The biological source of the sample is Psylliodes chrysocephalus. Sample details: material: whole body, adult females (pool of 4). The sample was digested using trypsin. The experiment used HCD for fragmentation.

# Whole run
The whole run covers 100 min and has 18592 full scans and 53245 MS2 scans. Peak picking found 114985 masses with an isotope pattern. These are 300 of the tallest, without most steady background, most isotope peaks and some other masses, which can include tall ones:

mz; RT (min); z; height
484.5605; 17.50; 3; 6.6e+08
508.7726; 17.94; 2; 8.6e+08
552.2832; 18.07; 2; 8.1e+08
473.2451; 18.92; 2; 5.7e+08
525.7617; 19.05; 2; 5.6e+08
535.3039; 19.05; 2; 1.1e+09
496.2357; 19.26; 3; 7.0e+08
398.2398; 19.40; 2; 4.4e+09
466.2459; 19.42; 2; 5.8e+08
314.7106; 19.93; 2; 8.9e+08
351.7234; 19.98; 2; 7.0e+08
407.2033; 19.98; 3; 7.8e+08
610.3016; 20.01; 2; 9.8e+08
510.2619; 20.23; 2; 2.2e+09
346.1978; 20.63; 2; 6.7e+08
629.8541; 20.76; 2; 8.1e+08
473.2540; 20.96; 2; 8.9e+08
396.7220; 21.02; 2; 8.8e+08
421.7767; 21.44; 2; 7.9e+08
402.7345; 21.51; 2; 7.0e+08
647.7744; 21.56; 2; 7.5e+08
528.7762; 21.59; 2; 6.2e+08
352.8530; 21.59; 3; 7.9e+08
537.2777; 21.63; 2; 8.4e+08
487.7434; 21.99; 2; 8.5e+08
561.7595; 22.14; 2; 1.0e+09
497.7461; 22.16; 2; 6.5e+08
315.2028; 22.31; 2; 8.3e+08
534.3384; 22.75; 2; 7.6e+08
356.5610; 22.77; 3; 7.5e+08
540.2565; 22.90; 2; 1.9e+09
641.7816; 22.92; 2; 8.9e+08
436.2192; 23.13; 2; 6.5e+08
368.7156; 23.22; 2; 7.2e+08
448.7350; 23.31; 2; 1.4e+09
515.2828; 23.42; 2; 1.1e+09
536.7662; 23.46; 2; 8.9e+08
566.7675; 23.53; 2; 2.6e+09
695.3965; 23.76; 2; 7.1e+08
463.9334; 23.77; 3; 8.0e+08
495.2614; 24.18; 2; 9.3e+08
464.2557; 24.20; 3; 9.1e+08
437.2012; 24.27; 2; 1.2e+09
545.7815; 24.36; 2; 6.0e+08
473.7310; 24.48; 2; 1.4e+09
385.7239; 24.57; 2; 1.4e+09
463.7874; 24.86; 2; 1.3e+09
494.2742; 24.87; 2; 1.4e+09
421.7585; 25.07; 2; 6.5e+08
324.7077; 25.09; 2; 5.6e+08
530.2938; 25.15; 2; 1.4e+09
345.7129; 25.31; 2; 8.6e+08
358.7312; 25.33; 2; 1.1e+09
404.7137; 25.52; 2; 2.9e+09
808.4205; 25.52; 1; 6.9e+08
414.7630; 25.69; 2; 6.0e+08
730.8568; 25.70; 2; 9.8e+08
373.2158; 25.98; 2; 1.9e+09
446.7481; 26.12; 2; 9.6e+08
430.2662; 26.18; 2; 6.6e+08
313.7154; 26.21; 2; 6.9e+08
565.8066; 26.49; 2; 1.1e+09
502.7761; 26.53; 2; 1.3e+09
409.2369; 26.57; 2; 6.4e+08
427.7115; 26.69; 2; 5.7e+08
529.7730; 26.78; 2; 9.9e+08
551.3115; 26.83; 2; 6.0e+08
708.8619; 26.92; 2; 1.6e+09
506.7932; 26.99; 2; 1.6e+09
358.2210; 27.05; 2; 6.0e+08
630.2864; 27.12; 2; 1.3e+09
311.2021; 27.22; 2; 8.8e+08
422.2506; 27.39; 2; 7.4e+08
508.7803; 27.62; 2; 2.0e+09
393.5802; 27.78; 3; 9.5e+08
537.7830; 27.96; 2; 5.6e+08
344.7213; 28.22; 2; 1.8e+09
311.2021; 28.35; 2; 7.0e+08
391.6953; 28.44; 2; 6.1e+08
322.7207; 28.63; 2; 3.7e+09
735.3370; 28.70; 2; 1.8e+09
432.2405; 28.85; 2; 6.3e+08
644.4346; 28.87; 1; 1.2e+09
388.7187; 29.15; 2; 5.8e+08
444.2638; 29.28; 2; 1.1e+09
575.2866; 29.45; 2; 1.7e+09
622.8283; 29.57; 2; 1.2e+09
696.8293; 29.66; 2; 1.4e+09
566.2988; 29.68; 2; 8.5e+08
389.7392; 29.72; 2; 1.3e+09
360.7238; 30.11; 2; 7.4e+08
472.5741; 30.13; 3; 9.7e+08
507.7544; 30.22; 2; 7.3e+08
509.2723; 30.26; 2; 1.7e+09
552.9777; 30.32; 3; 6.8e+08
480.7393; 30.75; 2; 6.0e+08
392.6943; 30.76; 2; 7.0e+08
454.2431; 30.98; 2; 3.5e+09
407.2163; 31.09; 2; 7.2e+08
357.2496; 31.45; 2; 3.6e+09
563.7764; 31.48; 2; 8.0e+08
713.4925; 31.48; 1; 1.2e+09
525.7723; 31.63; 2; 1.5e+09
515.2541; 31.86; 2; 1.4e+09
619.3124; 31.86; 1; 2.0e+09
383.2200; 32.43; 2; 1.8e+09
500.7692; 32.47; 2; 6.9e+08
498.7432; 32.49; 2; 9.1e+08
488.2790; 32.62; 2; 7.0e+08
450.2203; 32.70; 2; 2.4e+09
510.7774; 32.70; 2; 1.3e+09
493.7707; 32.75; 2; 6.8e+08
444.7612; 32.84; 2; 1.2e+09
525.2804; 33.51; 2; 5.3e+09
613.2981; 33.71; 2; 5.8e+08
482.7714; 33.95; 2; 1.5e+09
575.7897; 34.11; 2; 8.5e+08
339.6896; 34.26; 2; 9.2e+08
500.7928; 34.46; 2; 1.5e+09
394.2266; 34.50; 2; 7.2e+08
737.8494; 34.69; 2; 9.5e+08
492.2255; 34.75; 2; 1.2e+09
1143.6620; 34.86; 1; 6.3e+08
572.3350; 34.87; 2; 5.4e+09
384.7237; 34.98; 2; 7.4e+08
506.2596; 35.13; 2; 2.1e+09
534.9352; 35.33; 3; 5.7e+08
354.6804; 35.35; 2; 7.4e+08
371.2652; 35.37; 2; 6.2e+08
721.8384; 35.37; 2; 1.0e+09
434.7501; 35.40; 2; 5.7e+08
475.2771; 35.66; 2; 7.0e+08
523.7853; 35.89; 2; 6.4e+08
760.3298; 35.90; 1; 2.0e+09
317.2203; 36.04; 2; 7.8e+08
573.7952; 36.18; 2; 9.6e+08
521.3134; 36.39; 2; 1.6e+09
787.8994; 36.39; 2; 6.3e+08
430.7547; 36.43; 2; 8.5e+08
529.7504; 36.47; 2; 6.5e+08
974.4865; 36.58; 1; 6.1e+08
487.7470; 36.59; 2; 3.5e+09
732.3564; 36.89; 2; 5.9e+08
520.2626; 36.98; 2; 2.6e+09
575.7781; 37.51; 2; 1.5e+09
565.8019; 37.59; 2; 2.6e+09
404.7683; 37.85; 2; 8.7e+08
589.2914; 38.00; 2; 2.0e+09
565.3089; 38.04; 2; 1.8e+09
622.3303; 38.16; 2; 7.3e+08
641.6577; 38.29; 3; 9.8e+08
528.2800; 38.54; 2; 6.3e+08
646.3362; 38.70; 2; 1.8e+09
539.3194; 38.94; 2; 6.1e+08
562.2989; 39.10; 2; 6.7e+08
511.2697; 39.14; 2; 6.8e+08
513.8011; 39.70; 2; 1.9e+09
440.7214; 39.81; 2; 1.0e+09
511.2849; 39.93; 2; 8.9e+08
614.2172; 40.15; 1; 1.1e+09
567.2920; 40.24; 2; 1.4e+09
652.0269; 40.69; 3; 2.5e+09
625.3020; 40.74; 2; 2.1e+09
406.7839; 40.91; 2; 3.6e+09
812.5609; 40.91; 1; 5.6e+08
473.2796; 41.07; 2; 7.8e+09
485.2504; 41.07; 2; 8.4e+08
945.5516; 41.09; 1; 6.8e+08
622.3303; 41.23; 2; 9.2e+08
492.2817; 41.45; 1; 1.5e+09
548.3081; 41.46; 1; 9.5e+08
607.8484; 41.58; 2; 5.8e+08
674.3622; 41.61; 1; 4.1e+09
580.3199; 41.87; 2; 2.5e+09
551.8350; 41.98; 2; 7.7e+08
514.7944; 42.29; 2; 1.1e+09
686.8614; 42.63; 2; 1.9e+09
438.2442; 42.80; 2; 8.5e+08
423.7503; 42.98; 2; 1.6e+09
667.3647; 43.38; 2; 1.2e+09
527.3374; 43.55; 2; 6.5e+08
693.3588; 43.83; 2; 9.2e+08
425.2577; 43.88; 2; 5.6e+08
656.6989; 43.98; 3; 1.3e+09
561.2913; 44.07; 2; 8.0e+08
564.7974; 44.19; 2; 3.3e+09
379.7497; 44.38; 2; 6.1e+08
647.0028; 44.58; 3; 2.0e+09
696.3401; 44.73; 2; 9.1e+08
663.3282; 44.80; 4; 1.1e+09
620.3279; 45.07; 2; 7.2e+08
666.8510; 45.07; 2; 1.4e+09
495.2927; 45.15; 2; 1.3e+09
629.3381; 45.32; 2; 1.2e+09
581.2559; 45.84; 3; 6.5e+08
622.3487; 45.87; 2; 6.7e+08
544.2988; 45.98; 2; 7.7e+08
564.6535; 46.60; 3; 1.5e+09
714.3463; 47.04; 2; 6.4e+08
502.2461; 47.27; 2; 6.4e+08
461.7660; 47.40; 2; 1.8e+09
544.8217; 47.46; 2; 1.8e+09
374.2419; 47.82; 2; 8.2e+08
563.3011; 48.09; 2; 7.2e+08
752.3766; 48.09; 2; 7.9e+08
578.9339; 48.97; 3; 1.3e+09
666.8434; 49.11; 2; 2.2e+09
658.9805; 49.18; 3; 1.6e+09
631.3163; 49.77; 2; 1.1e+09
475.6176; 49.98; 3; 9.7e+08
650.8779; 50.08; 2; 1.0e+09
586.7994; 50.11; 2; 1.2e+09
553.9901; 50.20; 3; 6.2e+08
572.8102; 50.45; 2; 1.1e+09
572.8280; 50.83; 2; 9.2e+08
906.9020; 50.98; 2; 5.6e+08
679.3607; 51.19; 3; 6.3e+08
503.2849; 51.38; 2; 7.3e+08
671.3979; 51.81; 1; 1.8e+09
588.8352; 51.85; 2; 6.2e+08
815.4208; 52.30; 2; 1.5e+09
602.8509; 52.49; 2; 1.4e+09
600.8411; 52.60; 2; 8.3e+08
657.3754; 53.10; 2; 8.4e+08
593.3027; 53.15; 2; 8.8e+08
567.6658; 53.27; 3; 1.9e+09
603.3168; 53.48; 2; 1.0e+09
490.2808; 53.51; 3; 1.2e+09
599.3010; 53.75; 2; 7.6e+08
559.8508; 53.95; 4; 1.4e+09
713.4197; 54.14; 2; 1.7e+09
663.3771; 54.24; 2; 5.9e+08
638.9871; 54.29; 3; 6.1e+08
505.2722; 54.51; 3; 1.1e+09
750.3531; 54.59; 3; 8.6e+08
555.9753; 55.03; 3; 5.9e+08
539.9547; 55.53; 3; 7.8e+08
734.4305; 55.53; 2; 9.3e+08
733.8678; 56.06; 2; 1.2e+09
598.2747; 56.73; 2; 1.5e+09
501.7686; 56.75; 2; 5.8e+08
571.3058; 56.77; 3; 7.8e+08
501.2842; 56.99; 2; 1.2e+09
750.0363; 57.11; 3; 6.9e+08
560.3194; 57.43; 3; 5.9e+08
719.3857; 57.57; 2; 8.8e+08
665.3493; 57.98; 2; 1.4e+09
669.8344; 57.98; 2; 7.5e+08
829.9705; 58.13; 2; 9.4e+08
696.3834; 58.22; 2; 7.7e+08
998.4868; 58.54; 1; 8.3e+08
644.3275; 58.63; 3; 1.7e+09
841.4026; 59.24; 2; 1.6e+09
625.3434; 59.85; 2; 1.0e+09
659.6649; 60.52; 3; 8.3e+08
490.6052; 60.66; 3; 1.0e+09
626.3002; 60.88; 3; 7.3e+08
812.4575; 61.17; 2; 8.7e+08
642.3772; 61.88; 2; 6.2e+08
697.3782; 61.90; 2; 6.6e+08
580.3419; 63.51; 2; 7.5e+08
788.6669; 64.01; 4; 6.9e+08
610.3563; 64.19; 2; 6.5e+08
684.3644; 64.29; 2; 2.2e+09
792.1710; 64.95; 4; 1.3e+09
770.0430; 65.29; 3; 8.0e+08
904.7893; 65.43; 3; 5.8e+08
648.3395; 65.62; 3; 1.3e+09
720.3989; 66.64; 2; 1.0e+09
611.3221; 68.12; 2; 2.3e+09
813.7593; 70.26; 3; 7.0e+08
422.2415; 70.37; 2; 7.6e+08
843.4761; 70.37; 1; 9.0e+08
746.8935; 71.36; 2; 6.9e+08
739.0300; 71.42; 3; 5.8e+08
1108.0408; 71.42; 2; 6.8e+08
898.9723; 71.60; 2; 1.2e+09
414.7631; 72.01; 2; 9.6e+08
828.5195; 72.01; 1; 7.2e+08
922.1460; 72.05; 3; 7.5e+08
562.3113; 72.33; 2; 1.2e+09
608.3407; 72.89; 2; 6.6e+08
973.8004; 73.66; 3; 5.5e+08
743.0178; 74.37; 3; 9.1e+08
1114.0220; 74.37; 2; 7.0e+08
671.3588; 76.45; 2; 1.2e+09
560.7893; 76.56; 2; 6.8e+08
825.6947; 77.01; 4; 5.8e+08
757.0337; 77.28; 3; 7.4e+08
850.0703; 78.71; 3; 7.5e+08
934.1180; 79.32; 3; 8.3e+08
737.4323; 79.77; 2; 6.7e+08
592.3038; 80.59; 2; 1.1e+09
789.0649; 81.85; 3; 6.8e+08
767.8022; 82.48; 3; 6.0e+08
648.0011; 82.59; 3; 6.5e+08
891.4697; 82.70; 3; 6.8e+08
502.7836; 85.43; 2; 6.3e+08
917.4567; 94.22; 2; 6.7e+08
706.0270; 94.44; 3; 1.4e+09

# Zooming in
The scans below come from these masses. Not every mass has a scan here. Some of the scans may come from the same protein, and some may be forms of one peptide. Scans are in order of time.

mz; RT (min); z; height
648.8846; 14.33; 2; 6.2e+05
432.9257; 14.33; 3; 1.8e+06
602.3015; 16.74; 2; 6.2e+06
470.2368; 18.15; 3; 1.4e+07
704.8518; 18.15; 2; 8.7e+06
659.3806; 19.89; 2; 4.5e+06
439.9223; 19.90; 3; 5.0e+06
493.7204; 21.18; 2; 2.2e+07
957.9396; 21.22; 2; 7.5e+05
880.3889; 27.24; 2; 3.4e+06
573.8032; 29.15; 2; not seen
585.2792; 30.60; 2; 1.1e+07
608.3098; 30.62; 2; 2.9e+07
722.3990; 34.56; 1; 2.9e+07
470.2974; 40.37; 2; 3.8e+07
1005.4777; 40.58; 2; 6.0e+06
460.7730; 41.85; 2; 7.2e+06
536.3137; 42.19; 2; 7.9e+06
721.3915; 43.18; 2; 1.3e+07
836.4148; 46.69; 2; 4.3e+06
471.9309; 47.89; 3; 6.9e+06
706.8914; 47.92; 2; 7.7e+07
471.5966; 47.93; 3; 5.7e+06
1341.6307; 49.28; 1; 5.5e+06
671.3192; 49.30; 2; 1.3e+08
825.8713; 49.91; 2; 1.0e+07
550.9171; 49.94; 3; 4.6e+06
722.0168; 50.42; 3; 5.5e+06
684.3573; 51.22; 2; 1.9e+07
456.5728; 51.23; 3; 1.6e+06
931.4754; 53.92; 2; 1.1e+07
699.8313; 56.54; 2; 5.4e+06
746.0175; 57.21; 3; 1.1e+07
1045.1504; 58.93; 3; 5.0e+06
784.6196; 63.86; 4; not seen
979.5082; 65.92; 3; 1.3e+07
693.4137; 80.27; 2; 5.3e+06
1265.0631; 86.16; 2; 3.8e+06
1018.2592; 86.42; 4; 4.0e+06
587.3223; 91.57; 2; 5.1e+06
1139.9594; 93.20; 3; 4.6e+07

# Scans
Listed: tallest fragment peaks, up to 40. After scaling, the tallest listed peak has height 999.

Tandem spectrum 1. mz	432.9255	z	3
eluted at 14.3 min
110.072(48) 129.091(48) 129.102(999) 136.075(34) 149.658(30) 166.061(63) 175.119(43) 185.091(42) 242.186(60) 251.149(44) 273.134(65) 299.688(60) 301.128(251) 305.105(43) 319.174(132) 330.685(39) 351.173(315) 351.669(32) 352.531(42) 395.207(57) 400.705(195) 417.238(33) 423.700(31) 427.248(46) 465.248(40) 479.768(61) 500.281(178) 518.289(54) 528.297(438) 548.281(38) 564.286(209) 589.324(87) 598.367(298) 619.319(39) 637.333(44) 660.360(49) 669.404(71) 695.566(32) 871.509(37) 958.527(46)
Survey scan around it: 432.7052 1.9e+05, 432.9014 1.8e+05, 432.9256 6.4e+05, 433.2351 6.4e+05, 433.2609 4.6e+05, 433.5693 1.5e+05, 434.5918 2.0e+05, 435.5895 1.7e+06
Assigned peaks:
175.119	y1
598.367	y5
299.688	y5^2
669.404	y6
871.509	y8
958.527	y9
479.768	y9^2
528.297	y10^2
352.531	y10^3
242.186	b2
427.248	precursor-NH3^3
Peptide call: LKPSTTAPTKPR, probability 0.90

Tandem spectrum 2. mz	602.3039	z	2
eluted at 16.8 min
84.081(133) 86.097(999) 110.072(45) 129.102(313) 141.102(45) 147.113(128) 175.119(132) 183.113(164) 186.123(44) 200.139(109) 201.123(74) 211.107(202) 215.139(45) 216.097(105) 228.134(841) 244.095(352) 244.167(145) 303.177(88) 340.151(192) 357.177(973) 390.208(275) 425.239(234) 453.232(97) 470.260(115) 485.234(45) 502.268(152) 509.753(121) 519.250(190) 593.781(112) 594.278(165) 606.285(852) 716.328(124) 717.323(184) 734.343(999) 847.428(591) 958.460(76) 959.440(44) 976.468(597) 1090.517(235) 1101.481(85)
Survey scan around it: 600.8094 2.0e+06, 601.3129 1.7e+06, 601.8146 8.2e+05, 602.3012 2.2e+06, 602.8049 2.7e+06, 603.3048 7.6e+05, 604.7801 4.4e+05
Assigned peaks:
175.119	y1
303.177	y3
390.208	y4
519.250	y5
606.285	y6
734.343	y7
847.428	y8
976.468	y9
1090.517	y10
228.134	b2
357.177	b3
470.260	b4
716.328	y7-H2O
717.323	y7-NH3
959.440	y9-NH3
211.107	b2-NH3
340.151	b3-NH3
453.232	b4-NH3
200.139	a2
216.097	internal QS
244.095	internal NE
485.234	internal NELQ
86.097	imm. L/I
Peptide call: INELQSESGAR, probability 0.99

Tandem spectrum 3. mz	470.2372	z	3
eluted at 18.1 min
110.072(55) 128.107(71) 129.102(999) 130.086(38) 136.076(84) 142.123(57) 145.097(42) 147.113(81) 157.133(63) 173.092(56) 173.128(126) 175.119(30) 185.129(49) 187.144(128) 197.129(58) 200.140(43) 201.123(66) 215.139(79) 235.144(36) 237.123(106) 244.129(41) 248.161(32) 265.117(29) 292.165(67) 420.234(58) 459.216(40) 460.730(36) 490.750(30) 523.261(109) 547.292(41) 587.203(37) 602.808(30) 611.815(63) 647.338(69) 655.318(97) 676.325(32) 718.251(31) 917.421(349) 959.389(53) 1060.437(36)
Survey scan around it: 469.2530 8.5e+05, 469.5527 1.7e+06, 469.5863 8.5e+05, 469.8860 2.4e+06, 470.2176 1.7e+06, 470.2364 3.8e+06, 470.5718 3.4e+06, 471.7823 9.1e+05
Assigned peaks:
147.113	y1
248.161	y2
917.421	y8
459.216	y8^2
523.261	y9^2
655.318	y11^2
201.123	b2
129.102	y1-H2O
130.086	y1-NH3
173.128	a2
136.076	imm. Y
Peptide call: VTYKPDDDNLTK, probability 0.99

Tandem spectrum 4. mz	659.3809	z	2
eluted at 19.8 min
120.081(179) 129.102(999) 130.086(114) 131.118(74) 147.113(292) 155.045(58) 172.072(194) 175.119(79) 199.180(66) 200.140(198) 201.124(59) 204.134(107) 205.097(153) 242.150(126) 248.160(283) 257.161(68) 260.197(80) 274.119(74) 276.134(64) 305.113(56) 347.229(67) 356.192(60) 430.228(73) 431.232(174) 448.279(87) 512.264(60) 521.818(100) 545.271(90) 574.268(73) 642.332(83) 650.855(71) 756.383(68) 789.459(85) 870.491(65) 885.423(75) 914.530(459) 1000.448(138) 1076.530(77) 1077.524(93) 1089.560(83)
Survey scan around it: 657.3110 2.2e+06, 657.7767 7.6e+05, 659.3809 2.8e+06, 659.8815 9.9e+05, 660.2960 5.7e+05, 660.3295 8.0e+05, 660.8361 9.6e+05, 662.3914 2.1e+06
Assigned peaks:
147.113	y1
248.160	y2
347.229	y3
448.279	y4
914.530	y8
521.818	y9^2
205.097	b2
276.134	b3
870.491	b8
129.102	y1-H2O
130.086	y1-NH3
257.161	internal GAK
120.081	imm. F
Peptide call: FGAKPQQITVTK, probability 0.99

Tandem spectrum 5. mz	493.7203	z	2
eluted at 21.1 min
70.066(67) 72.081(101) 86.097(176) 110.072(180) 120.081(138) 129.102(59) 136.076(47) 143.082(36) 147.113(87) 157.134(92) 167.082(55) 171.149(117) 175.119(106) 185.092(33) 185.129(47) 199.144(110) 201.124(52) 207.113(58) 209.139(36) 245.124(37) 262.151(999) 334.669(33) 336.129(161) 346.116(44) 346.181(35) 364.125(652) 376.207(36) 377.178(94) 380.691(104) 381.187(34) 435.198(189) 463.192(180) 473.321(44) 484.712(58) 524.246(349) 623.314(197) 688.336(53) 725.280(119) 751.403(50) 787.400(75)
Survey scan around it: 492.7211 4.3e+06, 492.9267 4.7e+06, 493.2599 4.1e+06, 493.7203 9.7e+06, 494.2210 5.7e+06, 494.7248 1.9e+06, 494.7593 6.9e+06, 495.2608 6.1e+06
Assigned peaks:
175.119	y1
262.151	y2
377.178	y3
524.246	y4
623.314	y5
380.691	y6^2
364.125	b3
463.192	b4
245.124	y2-NH3
346.116	b3-H2O
336.129	a3
435.198	a4
484.712	precursor-H2O^2
72.081	imm. V
110.072	imm. H
120.081	imm. F
Peptide call: [-17.0265]-QDHVFDSR, probability 0.99

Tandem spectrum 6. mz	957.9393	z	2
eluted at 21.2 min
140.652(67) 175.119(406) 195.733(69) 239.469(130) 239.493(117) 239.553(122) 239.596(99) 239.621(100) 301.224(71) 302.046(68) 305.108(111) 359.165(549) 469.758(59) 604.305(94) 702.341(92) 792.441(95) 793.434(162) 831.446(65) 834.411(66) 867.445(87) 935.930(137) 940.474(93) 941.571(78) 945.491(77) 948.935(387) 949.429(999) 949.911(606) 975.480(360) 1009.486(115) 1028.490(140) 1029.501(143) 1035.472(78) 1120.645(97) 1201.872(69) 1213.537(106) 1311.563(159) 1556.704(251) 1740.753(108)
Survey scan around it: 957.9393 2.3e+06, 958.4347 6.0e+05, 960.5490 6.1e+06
Assigned peaks:
175.119	y1
604.305	y6
1213.537	y11
1556.704	y14
359.165	b3
702.341	b6
1311.563	b11
1740.753	b16
948.935	precursor-H2O^2
949.429	precursor-NH3^2
Peptide call: RSDITESYETETGAAER, probability 0.75

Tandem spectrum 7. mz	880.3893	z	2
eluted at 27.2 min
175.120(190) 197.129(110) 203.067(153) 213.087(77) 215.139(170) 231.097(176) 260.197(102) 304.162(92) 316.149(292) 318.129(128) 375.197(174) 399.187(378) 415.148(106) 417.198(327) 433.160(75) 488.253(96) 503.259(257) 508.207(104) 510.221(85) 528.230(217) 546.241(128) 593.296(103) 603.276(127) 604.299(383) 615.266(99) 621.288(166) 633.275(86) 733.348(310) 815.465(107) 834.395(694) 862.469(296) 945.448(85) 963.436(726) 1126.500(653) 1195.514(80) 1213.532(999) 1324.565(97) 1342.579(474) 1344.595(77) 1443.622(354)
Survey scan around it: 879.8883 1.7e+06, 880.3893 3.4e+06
Assigned peaks:
175.120	y1
304.162	y2
375.197	y3
503.259	y5
604.299	y6
733.348	y7
834.395	y8
963.436	y9
1126.500	y10
1213.532	y11
1342.579	y12
1443.622	y13
203.067	b2
316.149	b3
417.198	b4
546.241	b5
633.275	b6
1195.514	y11-H2O
1324.565	y12-H2O
399.187	b4-H2O
528.230	b5-H2O
615.266	b6-H2O
197.129	internal IT-H2O
213.087	internal TE-H2O
215.139	internal IT
231.097	internal TE
318.129	internal TES
Peptide call: SDITESYETETGAAER isolated at M+1, probability 0.99

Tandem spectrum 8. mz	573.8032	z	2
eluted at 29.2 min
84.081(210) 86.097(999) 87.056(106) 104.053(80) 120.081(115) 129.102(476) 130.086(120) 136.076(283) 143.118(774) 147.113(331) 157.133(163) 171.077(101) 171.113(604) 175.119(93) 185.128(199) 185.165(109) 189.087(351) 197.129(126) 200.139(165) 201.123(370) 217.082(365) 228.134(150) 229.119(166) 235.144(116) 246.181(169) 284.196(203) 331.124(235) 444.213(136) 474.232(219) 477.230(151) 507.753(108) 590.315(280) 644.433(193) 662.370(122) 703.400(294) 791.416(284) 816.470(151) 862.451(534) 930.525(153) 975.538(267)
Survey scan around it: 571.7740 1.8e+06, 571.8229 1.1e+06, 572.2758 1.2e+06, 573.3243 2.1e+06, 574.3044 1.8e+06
Assigned peaks:
147.113	y1
477.230	y4
590.315	y5
703.400	y6
930.525	y8
217.082	b2
331.124	b3
444.213	b4
129.102	y1-H2O
130.086	y1-NH3
189.087	a2
84.081	imm. K-NH3
86.097	imm. L/I
87.056	imm. N
Peptide call: SENLLLNTDK, probability 0.99

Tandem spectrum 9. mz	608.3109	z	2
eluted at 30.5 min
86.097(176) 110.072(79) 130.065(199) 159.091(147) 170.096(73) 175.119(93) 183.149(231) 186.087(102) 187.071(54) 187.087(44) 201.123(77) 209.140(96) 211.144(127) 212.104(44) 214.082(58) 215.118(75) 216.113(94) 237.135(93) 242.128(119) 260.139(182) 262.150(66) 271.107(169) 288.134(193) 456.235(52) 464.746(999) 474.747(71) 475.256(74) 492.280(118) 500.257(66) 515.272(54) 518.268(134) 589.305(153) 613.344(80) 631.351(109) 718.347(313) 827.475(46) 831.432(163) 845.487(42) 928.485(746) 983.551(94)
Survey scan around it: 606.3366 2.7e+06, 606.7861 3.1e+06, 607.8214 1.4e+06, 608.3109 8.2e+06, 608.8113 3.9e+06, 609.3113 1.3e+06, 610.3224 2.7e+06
Assigned peaks:
175.119	y1
262.150	y2
589.305	y5
718.347	y6
831.432	y7
928.485	y8
464.746	y8^2
515.272	y9^2
288.134	b2
456.235	y8-NH3^2
260.139	a2
183.149	internal PL-CO
211.144	internal PL
86.097	imm. L/I
159.091	imm. W
Peptide call: WTPLENNVSR, probability 0.99

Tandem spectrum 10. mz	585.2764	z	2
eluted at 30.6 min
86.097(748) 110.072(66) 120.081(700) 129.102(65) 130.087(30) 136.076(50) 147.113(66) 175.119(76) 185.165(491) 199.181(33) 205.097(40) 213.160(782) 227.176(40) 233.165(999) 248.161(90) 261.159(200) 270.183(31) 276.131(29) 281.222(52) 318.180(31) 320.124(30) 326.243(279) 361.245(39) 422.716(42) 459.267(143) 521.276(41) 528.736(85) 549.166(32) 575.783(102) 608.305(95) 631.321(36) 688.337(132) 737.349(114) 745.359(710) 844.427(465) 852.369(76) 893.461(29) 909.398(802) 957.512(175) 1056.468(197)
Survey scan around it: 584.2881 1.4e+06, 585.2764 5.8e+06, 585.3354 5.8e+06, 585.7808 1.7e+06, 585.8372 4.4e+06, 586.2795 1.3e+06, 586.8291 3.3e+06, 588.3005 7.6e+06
Assigned peaks:
147.113	y1
248.161	y2
361.245	y3
521.276	y4
608.305	y5
737.349	y6
852.369	y7
909.398	y8
1056.468	y9
528.736	y9^2
261.159	b2
318.180	b3
129.102	y1-H2O
130.087	y1-NH3
233.165	a2
205.097	internal FG
320.124	internal FGD
86.097	imm. L/I
120.081	imm. F
Peptide call: LFGDESC[+57.0215]ITK, probability 0.99
Probably mixed in: VLIVGGGDGGVAR, charge 2, m/z 585.34; its peaks: y1 175.119, b2 213.160, b3 326.243, y5 459.267, y8 688.337, y9 745.359, y10 844.427, y11 957.512

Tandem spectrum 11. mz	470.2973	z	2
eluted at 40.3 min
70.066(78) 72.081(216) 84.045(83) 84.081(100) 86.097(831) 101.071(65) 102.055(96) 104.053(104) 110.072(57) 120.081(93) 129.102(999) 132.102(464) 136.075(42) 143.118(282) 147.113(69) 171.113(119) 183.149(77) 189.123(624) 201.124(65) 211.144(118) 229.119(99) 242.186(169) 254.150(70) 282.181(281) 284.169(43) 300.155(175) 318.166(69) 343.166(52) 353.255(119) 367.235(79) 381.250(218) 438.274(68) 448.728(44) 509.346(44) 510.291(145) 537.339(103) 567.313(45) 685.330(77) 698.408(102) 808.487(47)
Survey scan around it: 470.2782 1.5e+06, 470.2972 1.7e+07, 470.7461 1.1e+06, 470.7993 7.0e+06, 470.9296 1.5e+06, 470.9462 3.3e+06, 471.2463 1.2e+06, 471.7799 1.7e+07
Assigned peaks:
147.113	y1
229.119	b2
567.313	b5
129.102	y1-H2O
242.186	y2-H2O
808.487	y7-H2O
201.124	a2
70.066	imm. P
84.045	imm. Q-NH3
84.081	imm. K-NH3
86.097	imm. L/I
101.071	imm. Q
Peptide call: IDPLQLLK, probability 0.90

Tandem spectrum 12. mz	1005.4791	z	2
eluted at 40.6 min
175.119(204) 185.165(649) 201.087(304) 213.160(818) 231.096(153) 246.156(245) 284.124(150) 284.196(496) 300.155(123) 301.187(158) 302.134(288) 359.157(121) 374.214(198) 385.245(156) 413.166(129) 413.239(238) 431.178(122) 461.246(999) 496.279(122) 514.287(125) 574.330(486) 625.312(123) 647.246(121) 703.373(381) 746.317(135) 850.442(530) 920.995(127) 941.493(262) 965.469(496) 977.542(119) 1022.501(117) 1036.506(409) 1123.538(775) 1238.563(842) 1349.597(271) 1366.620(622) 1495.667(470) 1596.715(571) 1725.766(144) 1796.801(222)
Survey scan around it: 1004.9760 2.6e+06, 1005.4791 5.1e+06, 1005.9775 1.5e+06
Assigned peaks:
175.119	y1
246.156	y2
374.214	y3
461.246	y4
574.330	y5
703.373	y6
850.442	y7
965.469	y8
1036.506	y9
1123.538	y10
1238.563	y11
1366.620	y12
1495.667	y13
1596.715	y14
1725.766	y15
1796.801	y16
213.160	b2
284.196	b3
413.239	b4
514.287	b5
1349.597	y12-NH3
496.279	b5-H2O
185.165	a2
385.245	a4
201.087	internal AE
231.096	internal ET
284.124	internal AET-H2O
300.155	internal VAE
302.134	internal AET
359.157	internal TEQ
431.178	internal AETE
Peptide call: LVAETEQDSADFEISQAR isolated at M+1, probability 0.99

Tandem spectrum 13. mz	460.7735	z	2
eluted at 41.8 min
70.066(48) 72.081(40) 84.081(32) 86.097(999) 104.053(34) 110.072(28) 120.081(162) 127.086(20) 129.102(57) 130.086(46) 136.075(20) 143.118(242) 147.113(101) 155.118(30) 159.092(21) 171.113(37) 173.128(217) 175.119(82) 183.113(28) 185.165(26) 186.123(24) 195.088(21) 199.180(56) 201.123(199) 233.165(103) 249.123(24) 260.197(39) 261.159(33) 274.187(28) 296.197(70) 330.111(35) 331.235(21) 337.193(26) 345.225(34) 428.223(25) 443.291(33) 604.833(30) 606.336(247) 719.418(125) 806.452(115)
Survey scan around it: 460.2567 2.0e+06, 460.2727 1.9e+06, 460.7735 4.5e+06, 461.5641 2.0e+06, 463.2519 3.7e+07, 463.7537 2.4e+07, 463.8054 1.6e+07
Assigned peaks:
175.119	y1
274.187	y2
345.225	y3
606.336	y5
719.418	y6
806.452	y7
201.123	b2
183.113	b2-H2O
296.197	b3-H2O
173.128	a2
143.118	internal AV-CO
171.113	internal AV
233.165	internal LF-CO
261.159	internal LF
72.081	imm. V
86.097	imm. L/I
120.081	imm. F
Peptide call: LSLFNAVR isolated at M+1, probability 0.99

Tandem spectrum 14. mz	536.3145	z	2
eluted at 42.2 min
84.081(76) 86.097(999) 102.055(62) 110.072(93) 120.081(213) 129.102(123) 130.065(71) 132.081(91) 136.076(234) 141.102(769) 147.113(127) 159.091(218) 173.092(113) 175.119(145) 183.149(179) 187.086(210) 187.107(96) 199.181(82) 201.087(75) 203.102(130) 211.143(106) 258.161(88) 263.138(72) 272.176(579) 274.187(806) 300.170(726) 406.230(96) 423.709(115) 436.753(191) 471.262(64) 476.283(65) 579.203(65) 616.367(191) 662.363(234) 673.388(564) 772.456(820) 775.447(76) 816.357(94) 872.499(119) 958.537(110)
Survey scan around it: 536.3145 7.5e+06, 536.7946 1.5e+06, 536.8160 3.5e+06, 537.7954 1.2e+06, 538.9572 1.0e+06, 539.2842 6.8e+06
Assigned peaks:
147.113	y1
406.230	y4
616.367	y6
673.388	y7
772.456	y8
958.537	y9
300.170	b2
129.102	y1-H2O
471.262	y9-NH3^2
272.176	a2
183.149	internal PL-CO
203.102	internal TT
211.143	internal PL
84.081	imm. K-NH3
86.097	imm. L/I
159.091	imm. W
Peptide call: IWVGPLGTTK, probability 0.99

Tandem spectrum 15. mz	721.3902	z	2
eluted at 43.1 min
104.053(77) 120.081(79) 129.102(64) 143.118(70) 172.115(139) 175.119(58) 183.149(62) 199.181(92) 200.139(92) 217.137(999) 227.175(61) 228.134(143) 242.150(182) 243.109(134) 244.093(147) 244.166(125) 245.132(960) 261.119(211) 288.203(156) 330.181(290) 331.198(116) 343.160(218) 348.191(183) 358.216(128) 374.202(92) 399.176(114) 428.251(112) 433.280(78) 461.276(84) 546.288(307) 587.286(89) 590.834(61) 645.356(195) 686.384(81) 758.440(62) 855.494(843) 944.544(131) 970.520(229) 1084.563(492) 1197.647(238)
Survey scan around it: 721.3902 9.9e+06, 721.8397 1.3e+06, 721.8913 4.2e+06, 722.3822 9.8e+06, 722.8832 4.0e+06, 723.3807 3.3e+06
Assigned peaks:
244.166	y2
331.198	y3
546.288	y5
645.356	y6
758.440	y7
855.494	y8
428.251	y8^2
970.520	y9
1084.563	y10
1197.647	y11
245.132	b2
358.216	b3
587.286	b5
129.102	y1-H2O
217.137	a2
199.181	internal LI-CO
200.139	internal IN-CO
227.175	internal LI
228.134	internal IN
343.160	internal IND
104.053	imm. M
Peptide call: MLINDPIVSQSPK, probability 0.99

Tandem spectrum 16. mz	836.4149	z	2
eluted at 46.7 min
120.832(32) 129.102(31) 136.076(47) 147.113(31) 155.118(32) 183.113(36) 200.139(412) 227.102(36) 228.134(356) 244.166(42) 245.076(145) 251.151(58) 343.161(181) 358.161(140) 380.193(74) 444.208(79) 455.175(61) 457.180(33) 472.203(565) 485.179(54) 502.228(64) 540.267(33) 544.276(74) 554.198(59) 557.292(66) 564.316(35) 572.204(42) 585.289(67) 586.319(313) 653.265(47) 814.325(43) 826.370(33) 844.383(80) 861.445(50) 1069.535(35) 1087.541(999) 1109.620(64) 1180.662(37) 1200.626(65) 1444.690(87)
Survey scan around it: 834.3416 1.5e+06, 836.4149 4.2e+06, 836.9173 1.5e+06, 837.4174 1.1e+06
Assigned peaks:
147.113	y1
244.166	y2
586.319	y6
861.445	y8
1087.541	y10
544.276	y10^2
1200.626	y11
1444.690	y13
228.134	b2
343.161	b3
472.203	b4
585.289	b5
129.102	y1-H2O
1069.535	y10-H2O
455.175	b4-NH3
200.139	a2
444.208	a4
557.292	a5
227.102	internal PE
245.076	internal DE
358.161	internal IDE
502.228	internal PEFQ
Peptide call: NIDEIPEFQPGSTPK, probability 0.99

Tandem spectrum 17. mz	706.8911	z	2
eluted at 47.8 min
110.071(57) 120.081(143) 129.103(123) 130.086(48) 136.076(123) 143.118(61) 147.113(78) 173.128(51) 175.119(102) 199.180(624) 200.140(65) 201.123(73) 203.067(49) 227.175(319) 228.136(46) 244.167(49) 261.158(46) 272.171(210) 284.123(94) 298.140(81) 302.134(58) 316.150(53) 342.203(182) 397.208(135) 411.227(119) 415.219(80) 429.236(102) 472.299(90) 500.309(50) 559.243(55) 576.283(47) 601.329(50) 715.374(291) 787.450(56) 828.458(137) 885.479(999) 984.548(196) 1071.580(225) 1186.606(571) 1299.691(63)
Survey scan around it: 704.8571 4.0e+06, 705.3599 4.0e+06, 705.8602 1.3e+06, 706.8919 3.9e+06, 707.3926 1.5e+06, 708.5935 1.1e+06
Assigned peaks:
175.119	y1
272.171	y2
601.329	y5
715.374	y6
828.458	y7
885.479	y8
984.548	y9
1071.580	y10
1186.606	y11
1299.691	y12
227.175	b2
342.203	b3
429.236	b4
411.227	b4-H2O
199.180	a2
173.128	internal SL-CO
200.140	internal IN-CO
201.123	internal SL
203.067	internal DS
228.136	internal IN
284.123	internal DSV-H2O
298.140	internal LDS-H2O
302.134	internal DSV
316.150	internal LDS
415.219	internal LDSV
Peptide call: ILDSVGINESLPR, probability 0.99

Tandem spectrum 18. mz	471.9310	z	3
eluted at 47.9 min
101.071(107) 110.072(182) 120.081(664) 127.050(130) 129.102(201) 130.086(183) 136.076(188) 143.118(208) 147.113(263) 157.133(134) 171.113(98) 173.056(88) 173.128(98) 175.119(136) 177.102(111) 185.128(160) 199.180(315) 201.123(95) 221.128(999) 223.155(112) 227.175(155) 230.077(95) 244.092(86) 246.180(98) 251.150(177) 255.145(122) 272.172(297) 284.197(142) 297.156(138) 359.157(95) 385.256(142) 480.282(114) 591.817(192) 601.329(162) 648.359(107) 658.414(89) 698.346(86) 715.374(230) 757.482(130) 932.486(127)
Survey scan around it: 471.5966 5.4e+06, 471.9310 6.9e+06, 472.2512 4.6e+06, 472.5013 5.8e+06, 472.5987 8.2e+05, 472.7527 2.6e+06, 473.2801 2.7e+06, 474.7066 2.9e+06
Assigned peaks:
175.119	y1
272.172	y2
385.256	y3
601.329	y5
715.374	y6
227.175	b2
255.145	y2-NH3
698.346	y6-NH3
199.180	a2
359.157	internal DSVG
Peptide call: ILDSVGINESLPR isolated at M+1, probability 0.99

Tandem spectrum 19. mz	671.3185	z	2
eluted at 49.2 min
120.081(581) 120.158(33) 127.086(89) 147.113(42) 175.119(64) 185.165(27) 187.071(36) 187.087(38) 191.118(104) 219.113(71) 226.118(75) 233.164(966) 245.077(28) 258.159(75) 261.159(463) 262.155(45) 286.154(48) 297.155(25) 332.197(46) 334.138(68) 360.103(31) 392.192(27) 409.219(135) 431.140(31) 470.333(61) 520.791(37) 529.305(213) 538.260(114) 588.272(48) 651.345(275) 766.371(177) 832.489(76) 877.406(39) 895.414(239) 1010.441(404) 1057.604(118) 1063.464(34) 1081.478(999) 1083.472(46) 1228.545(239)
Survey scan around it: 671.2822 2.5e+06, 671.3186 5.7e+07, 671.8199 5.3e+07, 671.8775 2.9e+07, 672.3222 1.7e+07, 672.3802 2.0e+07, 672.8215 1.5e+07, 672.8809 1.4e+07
Assigned peaks:
175.119	y1
409.219	y3
538.260	y4
651.345	y5
766.371	y6
895.414	y7
1010.441	y8
1081.478	y9
1228.545	y10
261.159	b2
332.197	b3
392.192	y3-NH3
877.406	y7-H2O
1063.464	y9-H2O
233.164	a2
187.071	internal AD
191.118	internal FA-CO
219.113	internal FA
245.077	internal DE
334.138	internal FAD
360.103	internal DED
431.140	internal ADED
120.081	imm. F
Peptide call: IFADEDLEFSR, probability 0.99

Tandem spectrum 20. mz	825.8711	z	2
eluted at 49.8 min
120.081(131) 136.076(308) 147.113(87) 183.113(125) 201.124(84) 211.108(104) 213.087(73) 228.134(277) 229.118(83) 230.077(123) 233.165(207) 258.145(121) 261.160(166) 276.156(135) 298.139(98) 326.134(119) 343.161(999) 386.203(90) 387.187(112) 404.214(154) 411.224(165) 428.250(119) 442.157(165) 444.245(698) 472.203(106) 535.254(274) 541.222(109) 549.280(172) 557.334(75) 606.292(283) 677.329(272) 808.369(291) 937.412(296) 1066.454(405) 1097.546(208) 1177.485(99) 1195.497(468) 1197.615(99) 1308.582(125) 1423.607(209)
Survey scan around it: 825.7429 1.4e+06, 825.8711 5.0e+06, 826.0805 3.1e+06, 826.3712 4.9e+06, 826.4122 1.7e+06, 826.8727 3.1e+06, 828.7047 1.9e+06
Assigned peaks:
147.113	y1
276.156	y2
404.214	y3
535.254	y4
606.292	y5
677.329	y6
808.369	y7
937.412	y8
1066.454	y9
1195.497	y10
1308.582	y11
1423.607	y12
228.134	b2
343.161	b3
258.145	y2-H2O
386.203	y3-H2O
387.187	y3-NH3
1177.485	y10-H2O
211.108	b2-NH3
326.134	b3-NH3
201.124	internal DL-CO
229.118	internal DL
230.077	internal ND
472.203	internal NDLE
Peptide call: LNDLEEEMAAMQEK, probability 0.99

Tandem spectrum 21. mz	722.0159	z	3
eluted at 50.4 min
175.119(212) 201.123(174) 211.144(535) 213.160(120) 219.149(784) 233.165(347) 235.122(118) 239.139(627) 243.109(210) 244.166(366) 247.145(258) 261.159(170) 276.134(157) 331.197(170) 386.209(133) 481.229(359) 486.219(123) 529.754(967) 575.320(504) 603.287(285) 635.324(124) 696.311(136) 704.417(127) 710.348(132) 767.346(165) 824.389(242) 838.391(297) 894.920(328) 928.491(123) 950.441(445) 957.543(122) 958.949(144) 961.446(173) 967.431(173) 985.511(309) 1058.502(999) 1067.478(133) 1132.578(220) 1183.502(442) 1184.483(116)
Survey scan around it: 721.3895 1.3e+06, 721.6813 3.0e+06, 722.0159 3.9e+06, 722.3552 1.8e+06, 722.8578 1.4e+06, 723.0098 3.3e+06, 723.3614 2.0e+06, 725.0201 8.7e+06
Assigned peaks:
244.166	y2
331.197	y3
575.320	y5
928.491	y9
985.511	y10
1132.578	y11
635.324	y12^2
894.920	y16^2
958.949	y17^2
247.145	b2
950.441	y17-NH3^2
219.149	a2
Peptide call: VFQNEEFHFGPNAAPFSPK isolated at M+1, probability 0.99

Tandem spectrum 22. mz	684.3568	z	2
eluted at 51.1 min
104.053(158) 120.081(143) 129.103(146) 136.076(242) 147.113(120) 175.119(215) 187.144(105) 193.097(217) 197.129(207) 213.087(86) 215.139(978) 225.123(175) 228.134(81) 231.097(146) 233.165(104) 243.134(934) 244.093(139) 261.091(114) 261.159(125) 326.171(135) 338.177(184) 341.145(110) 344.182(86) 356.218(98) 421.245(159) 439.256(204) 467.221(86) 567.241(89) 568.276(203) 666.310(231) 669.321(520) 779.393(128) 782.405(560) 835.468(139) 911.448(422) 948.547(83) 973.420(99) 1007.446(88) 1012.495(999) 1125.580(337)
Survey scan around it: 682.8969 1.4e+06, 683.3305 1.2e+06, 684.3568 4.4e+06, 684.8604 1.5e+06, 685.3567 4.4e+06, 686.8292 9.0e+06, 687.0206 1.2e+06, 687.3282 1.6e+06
Assigned peaks:
175.119	y1
467.221	y3
568.276	y4
669.321	y5
782.405	y6
911.448	y7
1012.495	y8
1125.580	y9
243.134	b2
356.218	b3
225.123	b2-H2O
439.256	b4-H2O
215.139	a2
213.087	internal TE-H2O
231.097	internal TE
326.171	internal ITE-H2O
344.182	internal ITE
136.076	imm. Y
Peptide call: ELITELTTEYR, probability 0.99

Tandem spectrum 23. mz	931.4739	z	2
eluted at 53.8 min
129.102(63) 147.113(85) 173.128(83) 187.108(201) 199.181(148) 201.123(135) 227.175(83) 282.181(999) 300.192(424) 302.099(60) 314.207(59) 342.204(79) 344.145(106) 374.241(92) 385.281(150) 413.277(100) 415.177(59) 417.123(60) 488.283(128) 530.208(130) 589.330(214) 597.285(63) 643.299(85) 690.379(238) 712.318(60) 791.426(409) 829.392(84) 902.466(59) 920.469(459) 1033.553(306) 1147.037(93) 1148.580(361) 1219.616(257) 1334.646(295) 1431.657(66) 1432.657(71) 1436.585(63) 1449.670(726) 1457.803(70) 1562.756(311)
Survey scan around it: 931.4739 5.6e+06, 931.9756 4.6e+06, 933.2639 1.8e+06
Assigned peaks:
147.113	y1
374.241	y3
488.283	y4
589.330	y5
690.379	y6
791.426	y7
920.469	y8
1033.553	y9
1148.580	y10
1219.616	y11
1334.646	y12
1449.670	y13
1562.756	y14
187.108	b2
300.192	b3
413.277	b4
829.392	b8
129.102	y1-H2O
902.466	y8-H2O
1431.657	y13-H2O
1432.657	y13-NH3
282.181	b3-H2O
385.281	a4
173.128	internal SI-CO
199.181	internal II-CO
201.123	internal SI
227.175	internal II
302.099	internal DDA
314.207	internal SII
342.204	internal IID
344.145	internal IDD
417.123	internal DDAD
Peptide call: VSIIDDADLETTTNNLK, probability 0.99

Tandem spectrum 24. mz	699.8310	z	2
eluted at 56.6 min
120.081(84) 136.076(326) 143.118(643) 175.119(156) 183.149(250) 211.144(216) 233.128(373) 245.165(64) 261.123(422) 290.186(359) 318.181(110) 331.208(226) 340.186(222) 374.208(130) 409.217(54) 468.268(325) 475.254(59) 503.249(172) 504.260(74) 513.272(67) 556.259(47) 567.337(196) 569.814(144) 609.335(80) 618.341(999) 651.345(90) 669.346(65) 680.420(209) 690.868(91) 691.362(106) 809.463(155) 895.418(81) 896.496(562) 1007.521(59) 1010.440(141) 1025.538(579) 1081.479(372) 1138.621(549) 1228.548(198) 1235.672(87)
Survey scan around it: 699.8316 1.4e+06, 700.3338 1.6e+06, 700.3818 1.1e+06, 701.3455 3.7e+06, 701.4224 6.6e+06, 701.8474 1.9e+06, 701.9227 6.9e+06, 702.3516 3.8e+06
Against scan 19, this peptide measures about 57.03 Da heavier. Shared peaks include that scan's y1, y3, y5, y7, y8, y9 and y10. Moved by the same mass: scan 19's b2 to 318.181.
Assigned peaks:
175.119	y1
409.217	y3
651.345	y5
895.418	y7
1010.440	y8
1081.479	y9
1228.548	y10
318.181	b2
143.118	a1
290.186	a2
120.081	imm. F
Peptide call: [+57.0215]-IFADEDLEFSR, probability 0.80

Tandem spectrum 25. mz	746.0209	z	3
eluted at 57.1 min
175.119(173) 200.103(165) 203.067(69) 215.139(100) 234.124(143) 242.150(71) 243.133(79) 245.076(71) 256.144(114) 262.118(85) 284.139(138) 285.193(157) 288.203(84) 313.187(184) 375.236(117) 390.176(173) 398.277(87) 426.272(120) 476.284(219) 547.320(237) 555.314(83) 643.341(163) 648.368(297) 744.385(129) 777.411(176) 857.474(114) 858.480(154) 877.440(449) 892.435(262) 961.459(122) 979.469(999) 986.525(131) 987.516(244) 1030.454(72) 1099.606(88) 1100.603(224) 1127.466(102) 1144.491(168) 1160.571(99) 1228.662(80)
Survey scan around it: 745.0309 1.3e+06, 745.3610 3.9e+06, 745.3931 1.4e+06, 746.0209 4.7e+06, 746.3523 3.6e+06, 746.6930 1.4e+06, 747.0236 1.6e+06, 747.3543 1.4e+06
Assigned peaks:
175.119	y1
288.203	y2
375.236	y3
476.284	y4
547.320	y5
648.368	y6
777.411	y7
892.435	y8
979.469	y9
200.103	b3
313.187	b4
426.272	b5
555.314	b6
1030.454	b10
1144.491	b11
961.459	y9-H2O
1127.466	b11-NH3
285.193	a4
398.277	a5
203.067	internal SD
215.139	internal LE-CO
242.150	internal GAL
243.133	internal LE
245.076	internal ED
Peptide call: AGALLEDMDNNISDETATSIR, probability 0.99

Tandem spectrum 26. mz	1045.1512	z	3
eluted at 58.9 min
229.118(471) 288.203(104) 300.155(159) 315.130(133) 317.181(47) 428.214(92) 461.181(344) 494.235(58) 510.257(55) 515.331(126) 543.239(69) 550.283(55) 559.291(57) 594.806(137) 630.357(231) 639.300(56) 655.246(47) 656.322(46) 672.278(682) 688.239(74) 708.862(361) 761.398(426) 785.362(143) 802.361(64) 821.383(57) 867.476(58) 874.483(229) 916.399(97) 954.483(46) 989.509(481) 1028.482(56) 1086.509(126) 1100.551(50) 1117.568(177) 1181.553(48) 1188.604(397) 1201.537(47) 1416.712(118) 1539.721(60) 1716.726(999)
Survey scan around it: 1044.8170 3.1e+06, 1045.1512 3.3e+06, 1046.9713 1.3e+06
Assigned peaks: -
Peptide call: none found

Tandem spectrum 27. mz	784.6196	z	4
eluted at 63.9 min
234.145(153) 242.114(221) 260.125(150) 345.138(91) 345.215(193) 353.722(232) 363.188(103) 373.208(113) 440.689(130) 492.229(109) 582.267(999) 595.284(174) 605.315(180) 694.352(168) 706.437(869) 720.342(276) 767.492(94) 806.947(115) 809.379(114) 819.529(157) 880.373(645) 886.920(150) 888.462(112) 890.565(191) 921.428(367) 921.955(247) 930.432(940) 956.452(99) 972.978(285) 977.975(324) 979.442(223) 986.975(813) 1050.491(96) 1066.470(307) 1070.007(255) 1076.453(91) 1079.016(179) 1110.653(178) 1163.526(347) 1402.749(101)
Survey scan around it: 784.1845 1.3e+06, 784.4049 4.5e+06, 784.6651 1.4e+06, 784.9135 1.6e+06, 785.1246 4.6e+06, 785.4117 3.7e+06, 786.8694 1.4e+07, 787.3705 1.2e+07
Assigned peaks:
234.145	y2
363.188	y3
492.229	y4
605.315	y5
720.342	y6
880.373	y7
440.689	y7^2
979.442	y8
1066.470	y9
1163.526	y10
582.267	y10^2
345.138	b3
595.284	b5
694.352	b6
809.379	b7
956.452	b8
886.920	b15^2
930.432	b16^2
986.975	b17^2
1079.016	b19^2
921.428	b16-H2O^2
977.975	b17-H2O^2
1070.007	b19-H2O^2
Peptide call: SEQLHVDFSAFERPESIPSVC[+57.0215]DLEESK, probability 0.99

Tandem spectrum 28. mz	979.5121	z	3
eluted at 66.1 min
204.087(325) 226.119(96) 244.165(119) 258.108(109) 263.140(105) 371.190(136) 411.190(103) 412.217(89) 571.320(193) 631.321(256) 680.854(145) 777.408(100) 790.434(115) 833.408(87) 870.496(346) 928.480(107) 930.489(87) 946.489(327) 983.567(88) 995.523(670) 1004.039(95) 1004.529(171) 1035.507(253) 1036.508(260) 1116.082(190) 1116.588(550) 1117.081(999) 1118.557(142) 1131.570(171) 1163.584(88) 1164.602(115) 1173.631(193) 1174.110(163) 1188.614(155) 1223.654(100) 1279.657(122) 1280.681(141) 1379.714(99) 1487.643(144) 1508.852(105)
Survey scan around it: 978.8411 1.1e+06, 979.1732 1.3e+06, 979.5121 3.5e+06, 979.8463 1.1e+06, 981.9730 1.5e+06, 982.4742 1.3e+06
Assigned peaks:
244.165	y2
870.496	y8
983.567	y9
790.434	y14^2
995.523	y18^2
1280.681	y23^2
833.408	b7
946.489	b8
928.480	b8-H2O
411.190	internal PPSE
Peptide call: EFVKEEAIPPSEPQEELLPLEISSPK isolated at M+1, probability 0.90

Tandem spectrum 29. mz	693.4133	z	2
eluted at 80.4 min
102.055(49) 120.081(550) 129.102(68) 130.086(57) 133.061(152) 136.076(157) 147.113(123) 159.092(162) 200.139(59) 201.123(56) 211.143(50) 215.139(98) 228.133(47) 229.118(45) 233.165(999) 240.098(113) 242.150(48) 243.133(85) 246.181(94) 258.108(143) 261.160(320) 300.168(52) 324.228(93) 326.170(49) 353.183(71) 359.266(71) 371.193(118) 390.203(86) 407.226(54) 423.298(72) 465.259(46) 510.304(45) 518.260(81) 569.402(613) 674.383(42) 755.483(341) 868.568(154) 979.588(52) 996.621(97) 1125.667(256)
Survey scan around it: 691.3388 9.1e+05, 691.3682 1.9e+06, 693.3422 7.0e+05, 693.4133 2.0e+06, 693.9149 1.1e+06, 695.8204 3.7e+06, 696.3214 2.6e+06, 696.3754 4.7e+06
Assigned peaks:
147.113	y1
246.181	y2
359.266	y3
569.402	y5
755.483	y6
868.568	y7
996.621	y8
1125.667	y9
261.160	b2
390.203	b3
518.260	b4
129.102	y1-H2O
130.086	y1-NH3
233.165	a2
211.143	internal PL
215.139	internal IE-CO
240.098	internal EQ-H2O
242.150	internal QL
243.133	internal IE
258.108	internal EQ
300.168	internal LW
324.228	internal PLL
353.183	internal IEQ-H2O
371.193	internal IEQ
423.298	internal PLLV
510.304	internal LWPL
102.055	imm. E
120.081	imm. F
159.092	imm. W
Peptide call: FIEQLWPLLVK, probability 0.99

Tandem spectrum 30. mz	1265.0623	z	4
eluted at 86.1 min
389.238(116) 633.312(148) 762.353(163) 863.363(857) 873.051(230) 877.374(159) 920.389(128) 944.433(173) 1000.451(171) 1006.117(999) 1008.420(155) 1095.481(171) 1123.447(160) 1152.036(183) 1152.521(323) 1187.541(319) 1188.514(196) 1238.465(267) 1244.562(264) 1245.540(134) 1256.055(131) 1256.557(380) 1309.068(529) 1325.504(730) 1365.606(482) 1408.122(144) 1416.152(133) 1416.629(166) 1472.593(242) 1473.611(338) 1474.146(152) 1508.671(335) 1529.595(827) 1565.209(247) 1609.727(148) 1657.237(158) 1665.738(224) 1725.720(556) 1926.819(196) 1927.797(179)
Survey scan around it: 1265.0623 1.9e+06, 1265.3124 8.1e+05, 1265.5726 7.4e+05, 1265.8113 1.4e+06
Assigned peaks: -
Peptide call: unknown

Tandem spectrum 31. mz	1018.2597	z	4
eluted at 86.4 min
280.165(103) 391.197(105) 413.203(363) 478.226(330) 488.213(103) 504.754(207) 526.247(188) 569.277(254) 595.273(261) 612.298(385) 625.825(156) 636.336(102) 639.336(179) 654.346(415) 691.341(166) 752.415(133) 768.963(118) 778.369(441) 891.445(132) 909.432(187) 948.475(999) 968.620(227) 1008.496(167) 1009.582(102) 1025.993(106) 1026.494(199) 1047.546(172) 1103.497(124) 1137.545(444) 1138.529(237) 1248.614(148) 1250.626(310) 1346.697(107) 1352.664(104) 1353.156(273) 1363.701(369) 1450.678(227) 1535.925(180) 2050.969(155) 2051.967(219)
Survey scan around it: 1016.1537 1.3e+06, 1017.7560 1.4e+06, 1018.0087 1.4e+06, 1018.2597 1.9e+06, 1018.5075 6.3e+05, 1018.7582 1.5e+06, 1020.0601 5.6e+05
Assigned peaks:
391.197	y3
478.226	y4
691.341	y6
778.369	y7
891.445	y8
948.475	y9
1047.546	y10
1248.614	y12
1450.678	y14
2050.969	y19
1025.993	y19^2
1352.664	y25^2
612.298	b6
909.432	b9
1008.496	b10
1137.545	b11
1250.626	b12
1363.701	b13
595.273	b6-NH3
1346.697	b13-NH3
413.203	internal PTVD
488.213	internal PFEN
526.247	internal PAEVE
639.336	internal PAEVEL
654.346	internal PTVDLQ
1026.494	y19^2 13C
1353.156	y25^2 13C
2051.967	y19 13C
Peptide call: TGPENIPAEVELLPTVDLQPFENLSDSNVGLSNVSSER isolated at M+3, probability 0.85

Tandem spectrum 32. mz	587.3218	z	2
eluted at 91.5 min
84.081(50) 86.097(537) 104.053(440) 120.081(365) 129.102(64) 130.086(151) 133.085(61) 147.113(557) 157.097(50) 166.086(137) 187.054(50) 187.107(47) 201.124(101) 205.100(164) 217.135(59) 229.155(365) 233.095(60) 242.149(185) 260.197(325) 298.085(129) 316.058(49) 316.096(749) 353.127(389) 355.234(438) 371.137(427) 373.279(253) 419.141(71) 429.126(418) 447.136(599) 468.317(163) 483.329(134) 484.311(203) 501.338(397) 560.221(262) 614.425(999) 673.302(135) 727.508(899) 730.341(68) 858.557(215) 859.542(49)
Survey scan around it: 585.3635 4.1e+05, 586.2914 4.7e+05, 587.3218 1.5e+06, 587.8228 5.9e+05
Assigned peaks:
147.113	y1
260.197	y2
373.279	y3
501.338	y4
614.425	y5
727.508	y6
316.096	b3
447.136	b4
560.221	b5
673.302	b6
129.102	y1-H2O
130.086	y1-NH3
483.329	y4-H2O
484.311	y4-NH3
298.085	b3-H2O
429.126	b4-H2O
187.054	a2
419.141	a4
205.100	internal TM-CO
233.095	internal TM
242.149	internal IQ
355.234	internal LIQ
468.317	internal LIQL
84.081	imm. K-NH3
86.097	imm. L/I
104.053	imm. M
Peptide call: C[+39.9949]ATMLIQLLK, probability 0.70

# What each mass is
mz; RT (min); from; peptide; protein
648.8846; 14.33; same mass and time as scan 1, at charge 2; LKPSTTAPTKPR; Uncharacterized protein (A0A9P0G777)
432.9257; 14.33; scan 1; LKPSTTAPTKPR; Uncharacterized protein (A0A9P0G777)
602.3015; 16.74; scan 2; INELQSESGAR; K Homology domain-containing protein (A0A9P0G7W7)
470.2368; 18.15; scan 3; VTYKPDDDNLTK; Uncharacterized protein (A0A9P0GKL5)
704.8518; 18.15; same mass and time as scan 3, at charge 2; VTYKPDDDNLTK; Uncharacterized protein (A0A9P0GKL5)
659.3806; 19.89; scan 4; FGAKPQQITVTK; Uncharacterized protein (A0A9P0G777)
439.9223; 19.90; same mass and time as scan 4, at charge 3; FGAKPQQITVTK; Uncharacterized protein (A0A9P0G777)
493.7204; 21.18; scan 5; [-17.0265]-QDHVFDSR; Uncharacterized protein (A0A9P0GKL5)
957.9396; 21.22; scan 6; RSDITESYETETGAAER (uncertain); Uncharacterized protein (A0A9P0GKL5), if the peptide is right
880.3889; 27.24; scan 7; SDITESYETETGAAER isolated at M+1; Uncharacterized protein (A0A9P0GKL5)
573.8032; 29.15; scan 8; SENLLLNTDK; Uncharacterized protein (A0A9P0G777)
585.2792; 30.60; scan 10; LFGDESC[+57.0215]ITK; K Homology domain-containing protein (A0A9P0G7W7)
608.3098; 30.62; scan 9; WTPLENNVSR; Uncharacterized protein (A0A9P0GKL5)
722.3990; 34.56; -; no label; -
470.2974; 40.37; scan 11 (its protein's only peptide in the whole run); IDPLQLLK; Serine/threonine-protein phosphatase 1 regulatory subunit 10 (A0A9P0D0F1) (rests on one peptide)
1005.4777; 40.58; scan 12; LVAETEQDSADFEISQAR isolated at M+1; Uncharacterized protein (A0A9P0GKL5)
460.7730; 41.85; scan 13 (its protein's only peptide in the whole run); LSLFNAVR isolated at M+1; Transglutaminase-like domain-containing protein (A0A9P0CU23) (rests on one peptide)
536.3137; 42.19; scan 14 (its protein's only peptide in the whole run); IWVGPLGTTK; Transglutaminase-like domain-containing protein (A0A9P0CU23) (rests on one peptide)
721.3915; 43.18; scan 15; MLINDPIVSQSPK; Uncharacterized protein (A0A9P0G777)
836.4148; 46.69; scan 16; NIDEIPEFQPGSTPK; Uncharacterized protein (A0A9P0G777)
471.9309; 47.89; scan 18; ILDSVGINESLPR isolated at M+1; Uncharacterized protein (A0A9P0GKL5)
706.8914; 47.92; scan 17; ILDSVGINESLPR; Uncharacterized protein (A0A9P0GKL5)
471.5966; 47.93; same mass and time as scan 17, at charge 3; ILDSVGINESLPR; Uncharacterized protein (A0A9P0GKL5)
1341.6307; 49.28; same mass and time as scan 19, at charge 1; IFADEDLEFSR; Uncharacterized protein (A0A9P0GKL5)
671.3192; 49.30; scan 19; IFADEDLEFSR; Uncharacterized protein (A0A9P0GKL5)
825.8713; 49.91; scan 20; LNDLEEEMAAMQEK; Uncharacterized protein (A0A9P0GKL5)
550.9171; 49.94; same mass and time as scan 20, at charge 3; LNDLEEEMAAMQEK; Uncharacterized protein (A0A9P0GKL5)
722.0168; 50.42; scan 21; VFQNEEFHFGPNAAPFSPK isolated at M+1; Uncharacterized protein (A0A9P0G777)
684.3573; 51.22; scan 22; ELITELTTEYR; K Homology domain-containing protein (A0A9P0G7W7)
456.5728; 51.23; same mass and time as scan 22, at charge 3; ELITELTTEYR; K Homology domain-containing protein (A0A9P0G7W7)
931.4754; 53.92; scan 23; VSIIDDADLETTTNNLK; Uncharacterized protein (A0A9P0GKL5)
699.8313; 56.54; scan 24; [+57.0215]-IFADEDLEFSR (uncertain); Uncharacterized protein (A0A9P0GKL5), if the peptide is right
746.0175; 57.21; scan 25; AGALLEDMDNNISDETATSIR; Uncharacterized protein (A0A9P0GKL5)
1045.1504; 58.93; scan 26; no label; -
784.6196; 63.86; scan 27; SEQLHVDFSAFERPESIPSVC[+57.0215]DLEESK; Uncharacterized protein (A0A9P0G777)
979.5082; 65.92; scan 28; EFVKEEAIPPSEPQEELLPLEISSPK isolated at M+1; Uncharacterized protein (A0A9P0G777)
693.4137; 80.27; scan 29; FIEQLWPLLVK; Proteasome activator complex subunit 4 (A0A9P0D161)
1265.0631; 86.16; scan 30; no label; -
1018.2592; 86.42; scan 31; TGPENIPAEVELLPTVDLQPFENLSDSNVGLSNVSSER isolated at M+3; Uncharacterized protein (A0A9P0G777)
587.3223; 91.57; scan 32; C[+39.9949]ATMLIQLLK (uncertain); Proteasome activator complex subunit 4 (A0A9P0D161), if the peptide is right
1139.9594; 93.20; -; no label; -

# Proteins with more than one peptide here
- Scans 1, 4, 8, 15, 16, 21, 27, 28 and 31: 9 peptides of Uncharacterized protein (PSYICH_LOCUS1629, A0A9P0G777). These scans cover residues 28-37, 232-244, 298-312, 314-332, 504-541, 642-668, 762-787, 2879-2890 and 2954-2965 of its 3149 residues.
- Scans 2, 10 and 22: 3 peptides of K Homology domain-containing protein (PSYICH_LOCUS2350, A0A9P0G7W7). These scans cover residues 80-90, 106-115 and 118-128 of its 130 residues.
- Scans 3, 5, 7, 9, 12, 17, 18, 19, 20, 23 and 25: 10 peptides of Uncharacterized protein (PSYICH_LOCUS12260, A0A9P0GKL5). These scans cover residues 81-91, 100-107, 114-134, 142-158, 169-181, 197-218, 225-240, 249-262 and 276-293 of its 312 residues. Scans 6 and 24 may belong here too.
- Scans 13 and 14: 2 peptides of Transglutaminase-like domain-containing protein (PSYICH_LOCUS6504, A0A9P0CU23). These scans cover residues 181-190 and 474-481 of its 713 residues.